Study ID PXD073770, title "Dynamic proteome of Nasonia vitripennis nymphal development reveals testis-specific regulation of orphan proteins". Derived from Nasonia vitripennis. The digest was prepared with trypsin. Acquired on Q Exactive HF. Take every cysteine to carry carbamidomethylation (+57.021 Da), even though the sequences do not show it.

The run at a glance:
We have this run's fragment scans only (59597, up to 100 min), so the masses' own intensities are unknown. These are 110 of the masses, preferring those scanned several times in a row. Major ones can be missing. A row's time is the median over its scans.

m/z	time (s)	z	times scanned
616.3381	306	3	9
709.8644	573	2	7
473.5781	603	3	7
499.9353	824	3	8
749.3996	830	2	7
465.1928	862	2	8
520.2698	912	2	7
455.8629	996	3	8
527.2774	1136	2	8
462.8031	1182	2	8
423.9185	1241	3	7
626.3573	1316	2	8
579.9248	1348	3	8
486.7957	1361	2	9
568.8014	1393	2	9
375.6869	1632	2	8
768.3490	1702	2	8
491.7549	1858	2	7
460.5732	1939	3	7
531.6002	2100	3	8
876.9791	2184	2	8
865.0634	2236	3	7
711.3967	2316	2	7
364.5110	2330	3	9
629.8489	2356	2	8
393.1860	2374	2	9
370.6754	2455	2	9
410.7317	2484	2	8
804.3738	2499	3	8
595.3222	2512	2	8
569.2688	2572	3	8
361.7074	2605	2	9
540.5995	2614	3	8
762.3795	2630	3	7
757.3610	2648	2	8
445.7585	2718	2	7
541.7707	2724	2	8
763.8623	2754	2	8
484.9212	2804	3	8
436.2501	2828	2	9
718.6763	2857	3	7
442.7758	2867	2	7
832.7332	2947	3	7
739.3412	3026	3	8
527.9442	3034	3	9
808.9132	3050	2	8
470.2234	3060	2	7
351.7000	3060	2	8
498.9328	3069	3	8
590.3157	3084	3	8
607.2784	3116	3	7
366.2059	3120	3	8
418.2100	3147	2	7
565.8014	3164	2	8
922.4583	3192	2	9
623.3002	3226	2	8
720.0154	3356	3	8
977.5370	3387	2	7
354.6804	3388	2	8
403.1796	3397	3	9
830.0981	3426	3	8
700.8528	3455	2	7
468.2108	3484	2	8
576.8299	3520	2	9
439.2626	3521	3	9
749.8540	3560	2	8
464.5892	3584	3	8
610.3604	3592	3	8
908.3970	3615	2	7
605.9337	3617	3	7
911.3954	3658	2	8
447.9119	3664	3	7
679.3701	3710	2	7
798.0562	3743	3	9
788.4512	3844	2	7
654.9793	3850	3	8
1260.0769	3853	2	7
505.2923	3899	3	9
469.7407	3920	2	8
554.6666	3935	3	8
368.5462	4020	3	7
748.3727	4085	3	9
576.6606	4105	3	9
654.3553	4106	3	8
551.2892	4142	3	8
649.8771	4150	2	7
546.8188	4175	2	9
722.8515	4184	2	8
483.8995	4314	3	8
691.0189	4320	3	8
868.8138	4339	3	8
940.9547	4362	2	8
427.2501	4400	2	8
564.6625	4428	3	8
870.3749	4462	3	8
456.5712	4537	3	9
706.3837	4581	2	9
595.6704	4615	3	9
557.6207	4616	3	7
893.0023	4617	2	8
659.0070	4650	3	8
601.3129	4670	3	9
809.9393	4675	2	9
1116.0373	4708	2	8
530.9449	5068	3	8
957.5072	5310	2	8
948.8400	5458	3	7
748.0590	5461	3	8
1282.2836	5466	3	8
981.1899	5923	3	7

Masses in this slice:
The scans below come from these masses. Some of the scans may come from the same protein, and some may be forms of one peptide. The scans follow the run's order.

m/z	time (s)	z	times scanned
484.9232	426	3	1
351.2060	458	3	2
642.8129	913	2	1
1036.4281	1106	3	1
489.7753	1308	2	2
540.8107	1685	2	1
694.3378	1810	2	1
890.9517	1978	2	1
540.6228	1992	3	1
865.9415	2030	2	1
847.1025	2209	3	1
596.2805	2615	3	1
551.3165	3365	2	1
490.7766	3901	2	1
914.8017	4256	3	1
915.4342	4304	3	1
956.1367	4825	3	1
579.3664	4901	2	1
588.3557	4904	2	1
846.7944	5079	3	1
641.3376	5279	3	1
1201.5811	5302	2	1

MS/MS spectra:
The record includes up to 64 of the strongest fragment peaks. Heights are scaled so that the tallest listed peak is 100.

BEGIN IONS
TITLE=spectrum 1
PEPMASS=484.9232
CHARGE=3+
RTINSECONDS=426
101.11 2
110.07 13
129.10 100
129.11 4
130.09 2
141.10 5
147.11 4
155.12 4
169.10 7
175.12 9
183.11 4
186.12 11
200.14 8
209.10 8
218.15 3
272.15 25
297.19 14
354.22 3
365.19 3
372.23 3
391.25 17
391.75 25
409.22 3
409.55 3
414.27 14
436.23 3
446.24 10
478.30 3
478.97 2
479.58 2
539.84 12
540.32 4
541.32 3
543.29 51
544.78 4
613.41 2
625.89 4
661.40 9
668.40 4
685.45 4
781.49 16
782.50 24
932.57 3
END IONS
Rank 1: LNHASTTGKPAAER
P(correct): 90%
Protein: tRNA selenocysteine-associated protein 1 (100113884, A0A7M7G596)
Fragment ions: 543.29 y5, 272.15 y5^2, 297.19 internal-KPA, 110.07 imm H, 446.24 y4, 175.12 y1, 200.14 a2, 544.78 y11^2, 129.11 imm R, 436.23 b4, 365.19 b3, 354.22 internal-GKPA, 409.55 y12^3 iso1, 409.22 y12^3, 101.11 imm K

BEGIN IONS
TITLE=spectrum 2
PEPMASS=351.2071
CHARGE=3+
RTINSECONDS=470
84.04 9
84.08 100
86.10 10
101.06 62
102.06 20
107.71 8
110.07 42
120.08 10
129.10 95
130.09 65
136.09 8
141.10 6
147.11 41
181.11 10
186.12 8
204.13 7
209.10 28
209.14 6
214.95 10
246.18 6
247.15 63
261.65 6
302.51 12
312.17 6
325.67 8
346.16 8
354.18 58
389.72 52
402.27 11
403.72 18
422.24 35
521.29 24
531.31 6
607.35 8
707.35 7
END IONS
Rank 1: LRNHEGVVK
P(correct): 90%
Protein: Leucine-rich PPR motif-containing protein, mitochondrial (A0A7M7LV84)
Fragment ions: 84.08 imm K-NH3, 129.10 y1-H2O, 130.09 y1-NH3, 354.18 b6^2, 110.07 imm H, 147.11 y1, 521.29 b4, 102.06 imm E, 403.72 b7^2, 402.27 y4, 86.10 imm L/I, 84.04 imm E-H2O, 325.67 b5^2, 707.35 b6, 531.31 y5, 246.18 y2

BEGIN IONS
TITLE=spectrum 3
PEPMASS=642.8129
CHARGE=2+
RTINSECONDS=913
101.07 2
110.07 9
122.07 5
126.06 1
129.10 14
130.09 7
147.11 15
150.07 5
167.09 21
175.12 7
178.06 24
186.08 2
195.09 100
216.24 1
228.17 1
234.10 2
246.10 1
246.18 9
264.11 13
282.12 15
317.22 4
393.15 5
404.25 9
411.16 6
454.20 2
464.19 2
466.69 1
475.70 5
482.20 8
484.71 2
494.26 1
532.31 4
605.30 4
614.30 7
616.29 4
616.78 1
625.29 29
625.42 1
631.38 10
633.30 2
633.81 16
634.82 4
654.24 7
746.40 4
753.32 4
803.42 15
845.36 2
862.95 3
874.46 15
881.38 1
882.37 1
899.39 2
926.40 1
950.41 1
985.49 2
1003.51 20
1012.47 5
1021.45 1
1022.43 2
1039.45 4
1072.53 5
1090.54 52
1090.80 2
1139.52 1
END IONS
Rank 1: GHSEAGDVQSAVK
P(correct): 99%
Protein: Leucine-rich PPR motif-containing protein, mitochondrial (A0A7M7LV84)
Fragment ions: 195.09 b2, 1090.54 y11, 167.09 a2, 1003.51 y10, 633.81 p-H2O^2, 147.11 y1, 282.12 b3, 803.42 y8, 874.46 y9, 129.10 y1-H2O, 264.11 b3-H2O, 631.38 y6, 404.25 y4, 110.07 imm H, 246.18 y2, 482.20 b5, 614.30 y12^2, 130.09 y1-NH3, 654.24 b7, 411.16 b4, 393.15 b4-H2O, 1072.53 y11-H2O, 475.70 b10-H2O^2, 317.22 y3, 1039.45 b11, 753.32 b8, 532.31 y5, 605.30 y12-H2O^2, 746.40 y7, 985.49 y10-H2O, 484.71 b10^2, 464.19 b5-H2O, 101.07 imm Q, 881.38 b9, 228.17 y2-H2O

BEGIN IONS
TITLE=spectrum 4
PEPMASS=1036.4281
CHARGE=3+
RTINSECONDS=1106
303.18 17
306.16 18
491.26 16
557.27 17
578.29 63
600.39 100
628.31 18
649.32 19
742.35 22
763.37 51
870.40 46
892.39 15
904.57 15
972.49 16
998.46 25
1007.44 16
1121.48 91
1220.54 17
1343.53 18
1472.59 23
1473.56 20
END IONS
Rank 1: RAEEAANQQDDDEEGNDVDNENASTSQR
P(correct): 99%
Protein: Afadin (A0A7M7PX46)
Fragment ions: 1121.48 y10, 578.29 y5, 763.37 y7, 870.40 b8, 998.46 b9, 1472.59 b13, 742.35 b7, 649.32 y6, 1343.53 b12, 1220.54 y11, 303.18 y2, 557.27 b5, 491.26 y4

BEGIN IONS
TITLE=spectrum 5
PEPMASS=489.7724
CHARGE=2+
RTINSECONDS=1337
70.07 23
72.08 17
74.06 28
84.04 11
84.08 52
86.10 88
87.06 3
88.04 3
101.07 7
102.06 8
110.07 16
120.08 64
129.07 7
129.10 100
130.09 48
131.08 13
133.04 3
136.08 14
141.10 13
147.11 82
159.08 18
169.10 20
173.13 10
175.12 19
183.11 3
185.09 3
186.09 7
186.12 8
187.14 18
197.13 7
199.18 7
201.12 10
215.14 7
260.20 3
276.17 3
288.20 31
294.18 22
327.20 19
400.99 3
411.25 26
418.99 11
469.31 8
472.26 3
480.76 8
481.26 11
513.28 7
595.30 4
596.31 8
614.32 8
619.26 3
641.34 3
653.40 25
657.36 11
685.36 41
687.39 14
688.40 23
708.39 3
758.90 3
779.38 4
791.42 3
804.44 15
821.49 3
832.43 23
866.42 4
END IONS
Rank 1: NRIETAFK
P(correct): 99%
Protein: Leucine-rich PPR motif-containing protein, mitochondrial (A0A7M7LV84)
Fragment ions: 129.10 y1-H2O, 86.10 imm L/I, 147.11 y1, 120.08 imm F, 84.08 imm K-NH3, 130.09 y1-NH3, 685.36 b6, 74.06 imm T, 832.43 b7, 294.18 y2, 84.04 imm E-H2O, 657.36 a6, 481.26 p-NH3^2, 596.31 b5-H2O, 102.06 imm E, 614.32 b5, 513.28 b4, 595.30 y5, 276.17 y2-H2O, 708.39 y6, 87.06 a1

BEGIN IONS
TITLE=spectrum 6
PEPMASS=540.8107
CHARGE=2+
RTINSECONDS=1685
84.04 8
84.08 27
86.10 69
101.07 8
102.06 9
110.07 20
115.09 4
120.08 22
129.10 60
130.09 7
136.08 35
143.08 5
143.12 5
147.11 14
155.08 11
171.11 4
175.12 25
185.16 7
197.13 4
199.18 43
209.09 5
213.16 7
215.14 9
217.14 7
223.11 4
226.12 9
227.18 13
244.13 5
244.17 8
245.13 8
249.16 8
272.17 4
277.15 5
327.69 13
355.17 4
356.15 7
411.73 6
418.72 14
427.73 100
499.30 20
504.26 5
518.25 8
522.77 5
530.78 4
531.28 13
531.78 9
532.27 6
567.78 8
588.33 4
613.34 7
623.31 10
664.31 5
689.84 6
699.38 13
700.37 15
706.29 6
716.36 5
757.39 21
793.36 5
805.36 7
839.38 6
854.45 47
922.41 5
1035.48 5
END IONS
Rank 1: IIPGSNPQVR
P(correct): 99%
Protein: tRNA selenocysteine-associated protein 1 (100113884, A0A7M7G596)
Fragment ions: 427.73 y8^2, 86.10 imm L/I, 854.45 y8, 199.18 a2, 175.12 y1, 757.39 y7, 499.30 y4, 700.37 y6, 418.72 y8-H2O^2, 227.18 b2, 155.08 internal-PG, 226.12 internal-PQ, 101.07 imm Q, 84.04 imm Q-NH3, 356.15 internal-PGSN, 613.34 y5

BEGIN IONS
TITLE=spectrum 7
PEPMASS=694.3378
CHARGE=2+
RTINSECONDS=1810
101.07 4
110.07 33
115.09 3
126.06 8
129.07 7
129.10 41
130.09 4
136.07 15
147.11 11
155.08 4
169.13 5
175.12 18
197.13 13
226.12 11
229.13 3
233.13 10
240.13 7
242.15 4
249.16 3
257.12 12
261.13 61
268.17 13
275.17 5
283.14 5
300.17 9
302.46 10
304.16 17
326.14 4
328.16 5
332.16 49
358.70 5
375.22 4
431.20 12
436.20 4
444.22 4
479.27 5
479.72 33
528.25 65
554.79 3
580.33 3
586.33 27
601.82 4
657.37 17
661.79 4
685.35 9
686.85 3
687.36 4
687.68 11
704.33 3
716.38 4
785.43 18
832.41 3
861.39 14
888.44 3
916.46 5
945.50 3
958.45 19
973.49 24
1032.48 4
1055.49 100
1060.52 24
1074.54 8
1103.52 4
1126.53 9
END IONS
Rank 1: AGAGASGMQAPNSIR
P(correct): 99%
Protein: Afadin (A0A7M7PX46)
Fragment ions: 586.33 y5, 1060.52 y10, 973.49 y9, 175.12 y1, 785.43 y7, 657.37 y6, 257.12 b4, 300.17 a5, 129.07 b2, 916.46 y8, 328.16 b5, 101.07 a2

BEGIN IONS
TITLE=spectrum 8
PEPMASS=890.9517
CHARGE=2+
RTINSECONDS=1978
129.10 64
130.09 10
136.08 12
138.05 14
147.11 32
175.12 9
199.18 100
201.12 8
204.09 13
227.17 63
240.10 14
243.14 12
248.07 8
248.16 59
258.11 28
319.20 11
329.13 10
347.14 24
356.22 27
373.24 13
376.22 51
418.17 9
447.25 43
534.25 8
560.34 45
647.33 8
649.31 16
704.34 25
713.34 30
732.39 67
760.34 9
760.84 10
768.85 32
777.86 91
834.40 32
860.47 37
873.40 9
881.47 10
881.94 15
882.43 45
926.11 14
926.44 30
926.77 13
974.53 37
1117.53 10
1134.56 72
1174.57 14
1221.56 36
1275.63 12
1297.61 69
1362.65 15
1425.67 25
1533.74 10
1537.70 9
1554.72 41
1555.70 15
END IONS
Rank 1: LIEQYCNKGDIAGATK
P(correct): 99%
Protein: Leucine-rich PPR motif-containing protein, mitochondrial (A0A7M7LV84)
Fragment ions: 199.18 a2, 777.86 y14^2, 1134.56 y11, 1297.61 y12, 732.39 y8, 129.10 y1-H2O, 227.17 b2, 248.16 y2, 376.22 y4, 882.43 p-NH3^2, 560.34 y6, 447.25 y5, 1554.72 y14, 860.47 y9, 974.53 y10, 1221.56 b10, 768.85 y14-H2O^2, 834.40 y15^2, 147.11 y1, 713.34 y13^2, 258.11 internal-EQ, 356.22 b3, 704.34 y13-H2O^2, 1425.67 y13, 649.31 y12^2, 881.94 p-H2O^2, 240.10 internal-EQ-H2O, 243.14 internal-IE, 136.08 imm Y, 319.20 y3, 1533.74 b14, 1117.53 y11-NH3, 130.09 y1-NH3, 1537.70 y14-NH3, 534.25 internal-IEQY, 647.33 b5

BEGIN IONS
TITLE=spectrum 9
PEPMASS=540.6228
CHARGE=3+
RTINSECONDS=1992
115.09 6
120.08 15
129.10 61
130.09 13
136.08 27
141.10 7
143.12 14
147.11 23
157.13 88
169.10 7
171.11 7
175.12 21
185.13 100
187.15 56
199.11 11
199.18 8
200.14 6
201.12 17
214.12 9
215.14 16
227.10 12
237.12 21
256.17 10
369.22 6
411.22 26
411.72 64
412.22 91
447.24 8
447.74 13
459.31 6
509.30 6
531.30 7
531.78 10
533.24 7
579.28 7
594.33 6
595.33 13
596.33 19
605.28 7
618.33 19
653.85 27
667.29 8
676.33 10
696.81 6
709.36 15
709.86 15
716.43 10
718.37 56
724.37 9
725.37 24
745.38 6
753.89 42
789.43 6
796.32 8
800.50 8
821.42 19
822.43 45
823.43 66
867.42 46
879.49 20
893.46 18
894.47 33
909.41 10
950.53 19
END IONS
Rank 1: LAEASALQFDDKRR
P(correct): 90%
Protein: Leucine-rich PPR motif-containing protein, mitochondrial (A0A7M7LV84)
Fragment ions: 185.13 b2, 157.13 a2, 718.37 y12^2, 753.89 y13^2, 653.85 y11^2, 175.12 y1, 618.33 y10^2, 709.86 y12-H2O^2 iso1, 709.36 y12-H2O^2, 120.08 imm F, 745.38 y13-NH3^2, 459.31 y3

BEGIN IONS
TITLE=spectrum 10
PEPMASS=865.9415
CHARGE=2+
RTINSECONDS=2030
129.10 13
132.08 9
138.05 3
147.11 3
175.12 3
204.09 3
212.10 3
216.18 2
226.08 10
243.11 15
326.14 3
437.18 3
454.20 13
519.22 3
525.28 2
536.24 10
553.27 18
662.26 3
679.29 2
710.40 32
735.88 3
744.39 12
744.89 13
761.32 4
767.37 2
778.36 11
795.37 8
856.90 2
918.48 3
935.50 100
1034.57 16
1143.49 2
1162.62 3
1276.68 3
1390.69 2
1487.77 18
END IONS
Rank 1: NQPNNQVPQPGPGLNR selected as M+1
P(correct): 99%
Protein: Afadin (A0A7M7PX46)
Fragment ions: 935.50 y9, 710.40 y7, 553.27 internal-PNNQV, 1487.77 y14, 1034.57 y10, 243.11 b2, 454.20 b4, 744.39 y14^2, 778.36 b7-NH3, 226.08 b2-NH3, 795.37 b7, 735.88 y14-NH3^2, 326.14 internal-PNN, 918.48 y9-NH3, 175.12 y1, 1276.68 y12, 437.18 b4-NH3, 212.10 internal-PN, 1162.62 y11, 679.29 b6-NH3, 1390.69 y13

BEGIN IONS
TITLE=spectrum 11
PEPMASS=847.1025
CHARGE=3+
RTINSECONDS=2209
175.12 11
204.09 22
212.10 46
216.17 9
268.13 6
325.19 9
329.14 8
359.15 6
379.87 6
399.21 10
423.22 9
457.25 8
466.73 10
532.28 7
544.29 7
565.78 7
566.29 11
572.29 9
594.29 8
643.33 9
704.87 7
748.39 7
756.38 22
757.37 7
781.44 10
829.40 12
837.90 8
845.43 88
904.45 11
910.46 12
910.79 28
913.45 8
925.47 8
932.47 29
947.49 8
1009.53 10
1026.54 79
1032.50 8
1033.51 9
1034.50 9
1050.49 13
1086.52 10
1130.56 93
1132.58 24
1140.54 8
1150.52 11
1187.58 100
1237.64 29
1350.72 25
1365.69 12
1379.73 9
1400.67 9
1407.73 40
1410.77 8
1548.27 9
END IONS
Rank 1: NATQRPIGSTPNLGPTSPSYVHSR selected as M+2
P(correct): 99%
Protein: Afadin (A0A7M7PX46)
Fragment ions: 1187.58 y11, 1130.56 y10, 845.43 y7, 1026.54 b10, 212.10 internal-PN, 1407.73 b14, 1237.64 b12, 932.47 y8, 1350.72 b13, 756.38 y14^2, 566.29 y10^2 iso1, 175.12 y1, 399.21 y3, 781.44 b7, 466.73 y8^2, 325.19 internal-PNL, 423.22 y7^2, 1033.51 y9, 643.33 y5-H2O, 594.29 y11^2, 925.47 b9, 457.25 internal-ATQR, 748.39 y6, 565.78 y10^2

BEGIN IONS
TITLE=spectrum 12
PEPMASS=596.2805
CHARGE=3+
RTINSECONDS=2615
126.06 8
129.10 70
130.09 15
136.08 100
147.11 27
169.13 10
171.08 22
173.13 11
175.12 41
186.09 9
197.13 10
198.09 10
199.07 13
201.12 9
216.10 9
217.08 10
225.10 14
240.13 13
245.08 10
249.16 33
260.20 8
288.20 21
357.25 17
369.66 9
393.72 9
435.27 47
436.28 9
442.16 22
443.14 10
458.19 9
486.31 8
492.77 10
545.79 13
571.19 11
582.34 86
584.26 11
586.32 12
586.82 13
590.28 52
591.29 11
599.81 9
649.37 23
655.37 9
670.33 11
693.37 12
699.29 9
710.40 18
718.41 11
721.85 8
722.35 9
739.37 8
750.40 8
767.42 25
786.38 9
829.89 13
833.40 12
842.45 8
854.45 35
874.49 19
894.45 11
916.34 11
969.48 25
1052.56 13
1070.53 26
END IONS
Rank 1: QSEDEKTDSGQFFIR
P(correct): 99%
Protein: Leucine-rich PPR motif-containing protein, mitochondrial (A0A7M7LV84)
Fragment ions: 582.34 y4, 590.28 p-H2O^3, 435.27 y3, 175.12 y1, 854.45 y7, 1070.53 y9, 767.42 y6, 969.48 y8, 442.16 b4-H2O, 288.20 y2, 710.40 y5, 199.07 b2-NH3, 829.89 y14^2, 693.37 y5-NH3, 198.09 b2-H2O, 245.08 internal-ED, 443.14 b4-NH3, 217.08 internal-SE, 722.35 y12^2 iso1, 599.81 y10^2, 786.38 y13^2, 458.19 b8-H2O^2, 216.10 b2, 186.09 internal-GQ, 750.40 y6-NH3, 721.85 y12^2

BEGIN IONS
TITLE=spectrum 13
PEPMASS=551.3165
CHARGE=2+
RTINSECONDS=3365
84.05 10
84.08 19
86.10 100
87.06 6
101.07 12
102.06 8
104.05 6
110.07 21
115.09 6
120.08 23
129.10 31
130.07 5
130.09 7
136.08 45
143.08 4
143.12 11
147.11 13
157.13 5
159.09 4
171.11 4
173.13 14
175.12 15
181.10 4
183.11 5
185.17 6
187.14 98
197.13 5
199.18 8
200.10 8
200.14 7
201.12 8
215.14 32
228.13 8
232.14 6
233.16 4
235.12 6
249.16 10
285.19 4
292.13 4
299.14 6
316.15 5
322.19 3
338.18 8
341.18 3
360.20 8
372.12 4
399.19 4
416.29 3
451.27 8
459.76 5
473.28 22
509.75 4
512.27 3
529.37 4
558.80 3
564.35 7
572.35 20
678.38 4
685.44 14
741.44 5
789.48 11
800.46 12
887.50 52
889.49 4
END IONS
Rank 1: TLSDLVIQGR
P(correct): 99%
Protein: MIF4G domain-containing protein (100679186, A0A7M7J2W5)
Fragment ions: 86.10 imm L/I, 187.14 a2, 887.50 y8, 215.14 b2, 473.28 y4, 572.35 y5, 175.12 y1, 173.13 internal-LS-CO, 685.44 y6, 800.46 y7, 101.07 imm Q, 84.05 imm Q-NH3, 360.20 y3, 201.12 internal-LS, 232.14 y2, 183.11 internal-LS-H2O, 197.13 b2-H2O, 316.15 internal-LSD, 399.19 b4-H2O, 512.27 b5-H2O

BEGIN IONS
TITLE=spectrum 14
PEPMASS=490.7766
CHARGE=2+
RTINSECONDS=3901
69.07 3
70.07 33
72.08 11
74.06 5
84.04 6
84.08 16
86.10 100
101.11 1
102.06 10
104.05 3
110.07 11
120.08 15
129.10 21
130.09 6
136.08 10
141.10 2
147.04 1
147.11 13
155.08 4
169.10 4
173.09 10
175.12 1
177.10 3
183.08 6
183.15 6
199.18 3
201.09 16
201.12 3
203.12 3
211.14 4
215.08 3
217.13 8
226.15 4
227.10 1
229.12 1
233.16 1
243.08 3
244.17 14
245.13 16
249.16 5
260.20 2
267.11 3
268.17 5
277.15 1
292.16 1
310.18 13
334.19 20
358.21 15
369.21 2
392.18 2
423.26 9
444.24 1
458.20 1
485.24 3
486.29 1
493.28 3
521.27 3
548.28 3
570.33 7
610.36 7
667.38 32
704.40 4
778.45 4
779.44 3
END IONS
Rank 1: EAIPFIYK
P(correct): 99%
Protein: Leucine-rich PPR motif-containing protein, mitochondrial (A0A7M7LV84)
Fragment ions: 86.10 imm L/I, 70.07 imm P, 667.38 y5, 129.10 y1-H2O, 334.19 y5^2, 201.09 b2, 245.13 internal-PF, 84.08 imm K-NH3, 120.08 imm F, 358.21 internal-IPF, 310.18 y2, 147.11 y1, 136.08 imm Y, 102.06 a1, 173.09 a2, 423.26 y3, 217.13 internal-PF-CO, 570.33 y4, 183.08 b2-H2O, 130.09 y1-NH3, 84.04 imm E-H2O, 183.15 internal-IP-CO, 211.14 internal-IP, 521.27 internal-PFIY, 277.15 y4-NH3^2, 101.11 imm K, 292.16 y2-H2O

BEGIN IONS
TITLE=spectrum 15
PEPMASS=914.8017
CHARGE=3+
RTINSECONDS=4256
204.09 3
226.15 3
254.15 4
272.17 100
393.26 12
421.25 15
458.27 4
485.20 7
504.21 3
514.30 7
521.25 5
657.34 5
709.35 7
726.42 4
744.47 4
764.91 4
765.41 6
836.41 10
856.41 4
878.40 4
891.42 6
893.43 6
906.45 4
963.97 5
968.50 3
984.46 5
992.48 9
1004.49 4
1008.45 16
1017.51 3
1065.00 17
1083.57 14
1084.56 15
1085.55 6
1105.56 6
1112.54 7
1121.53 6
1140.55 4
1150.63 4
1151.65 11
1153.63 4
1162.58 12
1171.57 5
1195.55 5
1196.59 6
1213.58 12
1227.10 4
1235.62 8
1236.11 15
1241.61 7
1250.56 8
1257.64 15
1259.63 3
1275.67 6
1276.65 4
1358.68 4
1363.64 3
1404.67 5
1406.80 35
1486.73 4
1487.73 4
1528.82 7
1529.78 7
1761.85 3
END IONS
Rank 1: TPEGPGGIFQGATPGVIGAQEVYKDPR selected as M+1
P(correct): 90%
Protein: Afadin (A0A7M7PX46)
Fragment ions: 272.17 y2, 1236.11 b25^2 iso1, 1257.64 y11-H2O, 1213.58 b13, 1162.58 y10, 1235.62 b25^2, 1528.82 y14, 709.35 b8, 1112.54 b12, 1275.67 y11, 765.41 y14^2 iso1, 1105.56 y9, 1195.55 b13-H2O, 984.46 b10, 1227.10 b25-NH3^2, 764.91 y14^2, 254.15 internal-PGV, 906.45 y7, 856.41 b9, 1017.51 y8-NH3

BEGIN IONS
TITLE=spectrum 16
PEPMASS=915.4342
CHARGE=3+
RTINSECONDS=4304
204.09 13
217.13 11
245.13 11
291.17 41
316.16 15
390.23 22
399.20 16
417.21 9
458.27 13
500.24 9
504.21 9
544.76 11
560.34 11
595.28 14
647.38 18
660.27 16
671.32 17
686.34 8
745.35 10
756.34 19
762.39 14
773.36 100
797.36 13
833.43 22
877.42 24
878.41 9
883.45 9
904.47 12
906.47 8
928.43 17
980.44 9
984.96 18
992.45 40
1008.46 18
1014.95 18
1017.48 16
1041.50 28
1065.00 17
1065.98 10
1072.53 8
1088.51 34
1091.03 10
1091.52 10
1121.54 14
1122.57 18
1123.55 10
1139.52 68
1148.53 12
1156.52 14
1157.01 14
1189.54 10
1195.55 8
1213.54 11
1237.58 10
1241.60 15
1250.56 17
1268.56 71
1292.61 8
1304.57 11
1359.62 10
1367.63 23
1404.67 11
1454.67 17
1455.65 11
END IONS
Rank 1: KCNQEIPFATTSVEFDDDSGLVGSK
P(correct): 90%
Protein: Leucine-rich PPR motif-containing protein, mitochondrial (A0A7M7LV84)
Fragment ions: 773.36 b6, 1268.56 y12, 1139.52 y11, 291.17 y3, 992.45 y10, 1088.51 b9, 877.42 y9, 1367.63 y13, 390.23 y4, 756.34 b6-NH3, 647.38 y7, 1454.67 y14, 1250.56 y12-H2O, 660.27 b5, 1017.48 b8, 316.16 internal-PFA, 762.39 y8, 595.28 b10^2, 245.13 internal-PF, 560.34 y6, 544.76 b9^2, 217.13 internal-PF-CO, 1359.62 b12-H2O, 500.24 b8-H2O^2

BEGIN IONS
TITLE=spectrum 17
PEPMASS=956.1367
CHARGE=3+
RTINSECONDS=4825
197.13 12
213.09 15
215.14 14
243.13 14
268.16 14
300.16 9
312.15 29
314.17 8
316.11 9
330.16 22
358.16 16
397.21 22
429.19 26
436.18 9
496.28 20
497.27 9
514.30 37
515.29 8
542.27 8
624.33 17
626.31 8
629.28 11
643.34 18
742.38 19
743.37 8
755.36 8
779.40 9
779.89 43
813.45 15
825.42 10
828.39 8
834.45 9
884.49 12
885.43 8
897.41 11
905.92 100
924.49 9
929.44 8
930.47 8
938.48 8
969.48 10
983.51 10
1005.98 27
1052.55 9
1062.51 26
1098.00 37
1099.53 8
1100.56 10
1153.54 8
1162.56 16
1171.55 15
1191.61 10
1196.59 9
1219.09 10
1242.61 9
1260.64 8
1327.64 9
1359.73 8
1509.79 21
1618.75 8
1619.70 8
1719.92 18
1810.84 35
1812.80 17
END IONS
Rank 1: IEDALEALTVPVNDVDSDRTYLCEK selected as M+1
P(correct): 90%
Protein: Leucine-rich PPR motif-containing protein, mitochondrial (A0A7M7LV84)
Fragment ions: 905.92 y15^2, 1810.84 y15, 1005.98 y17^2, 1062.51 y18^2, 429.19 b4, 330.16 a3, 1162.56 y20^2, 358.16 b3, 1171.55 y9, 243.13 b2, 215.14 a2, 897.41 y15-NH3^2, 1219.09 y21^2, 969.48 y7, 436.18 y3, 300.16 internal-DAL, 316.11 internal-EDA, 938.48 b9-H2O, 1153.54 y9-H2O, 542.27 b5

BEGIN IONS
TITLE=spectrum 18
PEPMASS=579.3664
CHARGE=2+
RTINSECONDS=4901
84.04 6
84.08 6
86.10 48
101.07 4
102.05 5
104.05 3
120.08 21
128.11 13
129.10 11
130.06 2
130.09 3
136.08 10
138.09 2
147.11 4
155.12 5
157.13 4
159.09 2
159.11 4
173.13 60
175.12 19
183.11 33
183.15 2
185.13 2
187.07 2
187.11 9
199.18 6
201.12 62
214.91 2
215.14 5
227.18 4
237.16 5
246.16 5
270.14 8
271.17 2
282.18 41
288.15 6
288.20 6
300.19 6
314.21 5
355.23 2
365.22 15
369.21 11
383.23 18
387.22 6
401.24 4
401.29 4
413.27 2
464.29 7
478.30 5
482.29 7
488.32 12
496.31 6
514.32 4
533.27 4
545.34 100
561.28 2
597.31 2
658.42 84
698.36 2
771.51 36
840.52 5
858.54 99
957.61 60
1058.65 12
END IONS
Rank 1: VTVSLLGSLIR
P(correct): 99%
Protein: Leucine-rich PPR motif-containing protein, mitochondrial (A0A7M7LV84)
Fragment ions: 545.34 y5, 858.54 y8, 658.42 y6, 201.12 b2, 957.61 y9, 173.13 a2, 86.10 imm L/I, 282.18 b3-H2O, 771.51 y7, 183.11 b2-H2O, 175.12 y1, 488.32 y4, 1058.65 y10, 369.21 b4-H2O, 187.11 internal-VS, 270.14 internal-TVS-H2O, 482.29 b5-H2O, 199.18 internal-LL-CO, 288.20 y2, 300.19 b3, 288.15 internal-TVS, 387.22 b4, 840.52 y8-H2O, 314.21 internal-SLL, 401.24 internal-TVSL, 159.11 internal-VS-CO, 401.29 y3, 227.18 internal-LL, 271.17 y2-NH3, 413.27 internal-VSLL

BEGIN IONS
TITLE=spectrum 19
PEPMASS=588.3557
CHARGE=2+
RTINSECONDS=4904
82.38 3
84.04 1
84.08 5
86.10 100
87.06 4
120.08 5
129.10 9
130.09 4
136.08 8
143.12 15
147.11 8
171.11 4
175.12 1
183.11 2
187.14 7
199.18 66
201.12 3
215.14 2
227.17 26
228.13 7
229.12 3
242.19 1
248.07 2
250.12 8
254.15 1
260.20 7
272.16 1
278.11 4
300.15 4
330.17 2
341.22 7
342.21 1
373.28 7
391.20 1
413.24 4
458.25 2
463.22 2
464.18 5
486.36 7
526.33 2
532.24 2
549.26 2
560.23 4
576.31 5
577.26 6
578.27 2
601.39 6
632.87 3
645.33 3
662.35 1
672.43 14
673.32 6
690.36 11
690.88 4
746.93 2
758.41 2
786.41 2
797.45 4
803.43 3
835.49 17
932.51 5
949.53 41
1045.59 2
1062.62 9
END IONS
Rank 1: ILNYADLLLK
P(correct): 99%
Protein: Leucine-rich PPR motif-containing protein, mitochondrial (A0A7M7LV84)
Fragment ions: 86.10 imm L/I, 199.18 a2, 949.53 y8, 227.17 b2, 835.49 y7, 672.43 y6, 129.10 y1-H2O, 1062.62 y9, 136.08 imm Y, 147.11 y1, 250.12 internal-NY-CO, 373.28 y3, 341.22 b3, 486.36 y4, 260.20 y2, 228.13 internal-LN, 601.39 y5, 673.32 b6-NH3, 84.08 imm K-NH3, 932.51 y8-NH3, 464.18 internal-NYAD, 278.11 internal-NY, 300.15 internal-ADL, 130.09 y1-NH3, 87.06 imm N, 413.24 internal-ADLL, 803.43 b7, 201.12 internal-DL-CO, 229.12 internal-DL, 1045.59 y9-NH3, 786.41 b7-NH3, 391.20 internal-LNY, 242.19 y2-H2O

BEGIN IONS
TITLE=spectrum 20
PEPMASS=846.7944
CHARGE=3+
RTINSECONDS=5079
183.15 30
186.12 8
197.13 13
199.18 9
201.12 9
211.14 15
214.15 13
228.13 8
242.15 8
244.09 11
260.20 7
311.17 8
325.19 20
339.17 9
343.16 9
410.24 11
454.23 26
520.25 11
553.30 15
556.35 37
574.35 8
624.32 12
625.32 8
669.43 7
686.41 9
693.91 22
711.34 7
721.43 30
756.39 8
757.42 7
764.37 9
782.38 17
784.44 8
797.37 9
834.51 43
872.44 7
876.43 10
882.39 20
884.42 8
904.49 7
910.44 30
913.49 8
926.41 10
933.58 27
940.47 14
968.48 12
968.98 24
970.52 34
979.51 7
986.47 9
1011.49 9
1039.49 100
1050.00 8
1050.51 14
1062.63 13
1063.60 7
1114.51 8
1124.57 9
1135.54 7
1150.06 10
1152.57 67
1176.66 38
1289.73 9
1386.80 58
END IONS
Rank 1: ILEHMSAQEIPINEVIFNSLIK
P(correct): 99%
Protein: Leucine-rich PPR motif-containing protein, mitochondrial (A0A7M7LV84)
Fragment ions: 1039.49 b9, 1152.57 b10, 1386.80 y12, 834.51 y7, 1176.66 y10, 556.35 y5-H2O, 910.44 b8, 183.15 internal-IP-CO, 721.43 y6, 933.58 y8, 454.23 internal-PINE, 693.91 y12^2, 325.19 internal-PIN, 782.38 b7, 211.14 internal-IP, 553.30 internal-PINEV, 1062.63 y9, 624.32 b5, 520.25 b9^2, 244.09 internal-NE, 1289.73 y11, 1011.49 a9, 199.18 a2, 1124.57 a10, 343.16 internal-NEV, 764.37 b7-H2O, 201.12 internal-SL, 228.13 internal-IN, 625.32 b11^2, 574.35 y5, 711.34 b6, 1135.54 b10-NH3, 260.20 y2

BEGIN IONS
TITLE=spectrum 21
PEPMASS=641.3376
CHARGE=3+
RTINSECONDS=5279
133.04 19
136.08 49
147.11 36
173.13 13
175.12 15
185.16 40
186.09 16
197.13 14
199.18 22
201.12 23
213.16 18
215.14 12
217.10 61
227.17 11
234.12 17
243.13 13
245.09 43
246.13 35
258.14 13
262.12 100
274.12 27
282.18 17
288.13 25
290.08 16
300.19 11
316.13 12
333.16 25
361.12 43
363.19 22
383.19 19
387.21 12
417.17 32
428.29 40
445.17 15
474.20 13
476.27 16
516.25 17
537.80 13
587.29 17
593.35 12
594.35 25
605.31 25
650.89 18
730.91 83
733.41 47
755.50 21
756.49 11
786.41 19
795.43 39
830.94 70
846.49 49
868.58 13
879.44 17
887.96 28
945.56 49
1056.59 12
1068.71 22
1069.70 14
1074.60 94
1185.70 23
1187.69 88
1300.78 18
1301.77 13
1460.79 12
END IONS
Rank 1: FNAECIIEVLKELSEK
P(correct): 99%
Protein: Leucine-rich PPR motif-containing protein, mitochondrial (A0A7M7LV84)
Fragment ions: 262.12 b2, 1074.60 y9, 1187.69 y10, 730.91 y12^2, 830.94 y14^2, 846.49 y7, 945.56 y8, 733.41 y6, 361.12 internal-AEC, 245.09 b2-NH3, 185.16 internal-VL-CO, 795.43 y13^2, 147.11 y1, 246.13 internal-CI-CO, 887.96 y15^2, 274.12 internal-CI, 605.31 y5, 333.16 b3, 594.35 y10^2, 201.12 internal-LS, 199.18 internal-II-CO, 363.19 y3, 133.04 imm C(cam), 786.41 y13-H2O^2, 650.89 y11^2, 1300.78 y11, 213.16 internal-VL, 879.44 b15-H2O^2, 516.25 internal-ECII, 234.12 a2, 587.29 y5-H2O, 476.27 y4, 290.08 internal-EC, 186.09 internal-NA, 445.17 b4-NH3, 258.14 y2-H2O, 173.13 internal-LS-CO, 243.13 internal-IE, 474.20 internal-AECI, 537.80 y9^2, 215.14 internal-IE-CO, 387.21 internal-CII, 1056.59 y9-H2O, 1460.79 y12, 316.13 b3-NH3, 227.17 internal-II

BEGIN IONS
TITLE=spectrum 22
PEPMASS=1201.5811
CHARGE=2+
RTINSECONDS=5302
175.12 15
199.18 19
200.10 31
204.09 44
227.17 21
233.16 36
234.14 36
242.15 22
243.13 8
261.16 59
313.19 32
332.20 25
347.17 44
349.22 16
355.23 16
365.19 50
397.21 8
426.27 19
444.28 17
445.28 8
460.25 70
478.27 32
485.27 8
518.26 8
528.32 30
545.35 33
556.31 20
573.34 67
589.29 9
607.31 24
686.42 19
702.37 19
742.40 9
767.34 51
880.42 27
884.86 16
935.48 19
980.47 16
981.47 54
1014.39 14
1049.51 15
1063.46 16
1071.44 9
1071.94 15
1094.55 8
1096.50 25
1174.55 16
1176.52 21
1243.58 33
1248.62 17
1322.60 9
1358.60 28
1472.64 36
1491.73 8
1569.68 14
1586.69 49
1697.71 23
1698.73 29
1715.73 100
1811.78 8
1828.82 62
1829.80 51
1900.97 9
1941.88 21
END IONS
Rank 1: LFAQLIENNDFDTLCEIMSK selected as M+1
P(correct): 99%
Protein: Leucine-rich PPR motif-containing protein, mitochondrial (A0A7M7LV84)
Fragment ions: 1715.73 y14, 460.25 b4, 573.34 b5, 1828.82 y15, 261.16 b2, 981.47 y8, 767.34 y6, 365.19 y3, 1586.69 y13, 347.17 y3-H2O, 234.14 y2, 1472.64 y12, 233.16 a2, 1243.58 y10, 545.35 a5, 478.27 y4, 313.19 internal-AQL, 200.10 internal-AQ, 1698.73 y14-NH3, 1358.60 y11, 880.42 y7, 1096.50 y9, 332.20 b3, 607.31 y5, 1697.71 y14-H2O, 242.15 internal-QL, 1941.88 y16, 227.17 internal-LI, 556.31 b5-NH3, 686.42 b6, 199.18 internal-LI-CO, 426.27 internal-AQLI, 355.23 internal-QLI, 1569.68 y13-NH3, 589.29 y5-H2O, 1811.78 y15-NH3, 243.13 internal-IE

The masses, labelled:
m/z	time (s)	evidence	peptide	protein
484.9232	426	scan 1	LNHASTTGKPAAER	tRNA selenocysteine-associated protein 1 (A0A7M7G596)
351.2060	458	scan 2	LRNHEGVVK	Leucine-rich PPR motif-containing protein, mitochondrial (A0A7M7LV84)
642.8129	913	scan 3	GHSEAGDVQSAVK	Leucine-rich PPR motif-containing protein, mitochondrial (A0A7M7LV84)
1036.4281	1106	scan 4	RAEEAANQQDDDEEGNDVDNENASTSQR	Afadin (A0A7M7PX46)
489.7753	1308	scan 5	NRIETAFK	Leucine-rich PPR motif-containing protein, mitochondrial (A0A7M7LV84)
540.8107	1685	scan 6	IIPGSNPQVR	tRNA selenocysteine-associated protein 1 (A0A7M7G596)
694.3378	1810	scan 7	AGAGASGMQAPNSIR	Afadin (A0A7M7PX46)
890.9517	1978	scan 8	LIEQYCNKGDIAGATK	Leucine-rich PPR motif-containing protein, mitochondrial (A0A7M7LV84)
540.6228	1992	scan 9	LAEASALQFDDKRR	Leucine-rich PPR motif-containing protein, mitochondrial (A0A7M7LV84)
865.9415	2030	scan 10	NQPNNQVPQPGPGLNR selected as M+1	Afadin (A0A7M7PX46)
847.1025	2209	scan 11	NATQRPIGSTPNLGPTSPSYVHSR selected as M+2	Afadin (A0A7M7PX46)
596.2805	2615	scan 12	QSEDEKTDSGQFFIR	Leucine-rich PPR motif-containing protein, mitochondrial (A0A7M7LV84)
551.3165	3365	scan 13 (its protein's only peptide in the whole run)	TLSDLVIQGR	MIF4G domain-containing protein (A0A7M7J2W5) (rests on one peptide)
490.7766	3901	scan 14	EAIPFIYK	Leucine-rich PPR motif-containing protein, mitochondrial (A0A7M7LV84)
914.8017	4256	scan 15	TPEGPGGIFQGATPGVIGAQEVYKDPR selected as M+1	Afadin (A0A7M7PX46)
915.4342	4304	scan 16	KCNQEIPFATTSVEFDDDSGLVGSK	Leucine-rich PPR motif-containing protein, mitochondrial (A0A7M7LV84)
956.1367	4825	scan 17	IEDALEALTVPVNDVDSDRTYLCEK selected as M+1	Leucine-rich PPR motif-containing protein, mitochondrial (A0A7M7LV84)
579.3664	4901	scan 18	VTVSLLGSLIR	Leucine-rich PPR motif-containing protein, mitochondrial (A0A7M7LV84)
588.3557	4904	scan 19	ILNYADLLLK	Leucine-rich PPR motif-containing protein, mitochondrial (A0A7M7LV84)
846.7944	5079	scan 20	ILEHMSAQEIPINEVIFNSLIK	Leucine-rich PPR motif-containing protein, mitochondrial (A0A7M7LV84)
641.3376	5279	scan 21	FNAECIIEVLKELSEK	Leucine-rich PPR motif-containing protein, mitochondrial (A0A7M7LV84)
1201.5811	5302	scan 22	LFAQLIENNDFDTLCEIMSK selected as M+1	Leucine-rich PPR motif-containing protein, mitochondrial (A0A7M7LV84)

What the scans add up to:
- Scans 1 and 6: 2 peptides of tRNA selenocysteine-associated protein 1 (100113884, A0A7M7G596). These scans cover residues 74-83 and 86-99 of its 294 residues.
- Scans 2, 3, 5, 8, 9, 12, 14, 16, 17, 18, 19, 20, 21 and 22: 14 peptides of Leucine-rich PPR motif-containing protein, mitochondrial (A0A7M7LV84). These scans cover residues 188-238, 322-329, 334-341, 353-367, 593-608, 692-700, 754-763, 767-791, 820-830, 1001-1025, 1096-1115 and 1254-1267 of its 1339 residues.
- Scans 4, 7, 10, 11 and 15: 5 peptides of Afadin (A0A7M7PX46). These scans cover residues 2202-2240, 2442-2469, 2485-2500 and 2792-2818 of its 2886 residues.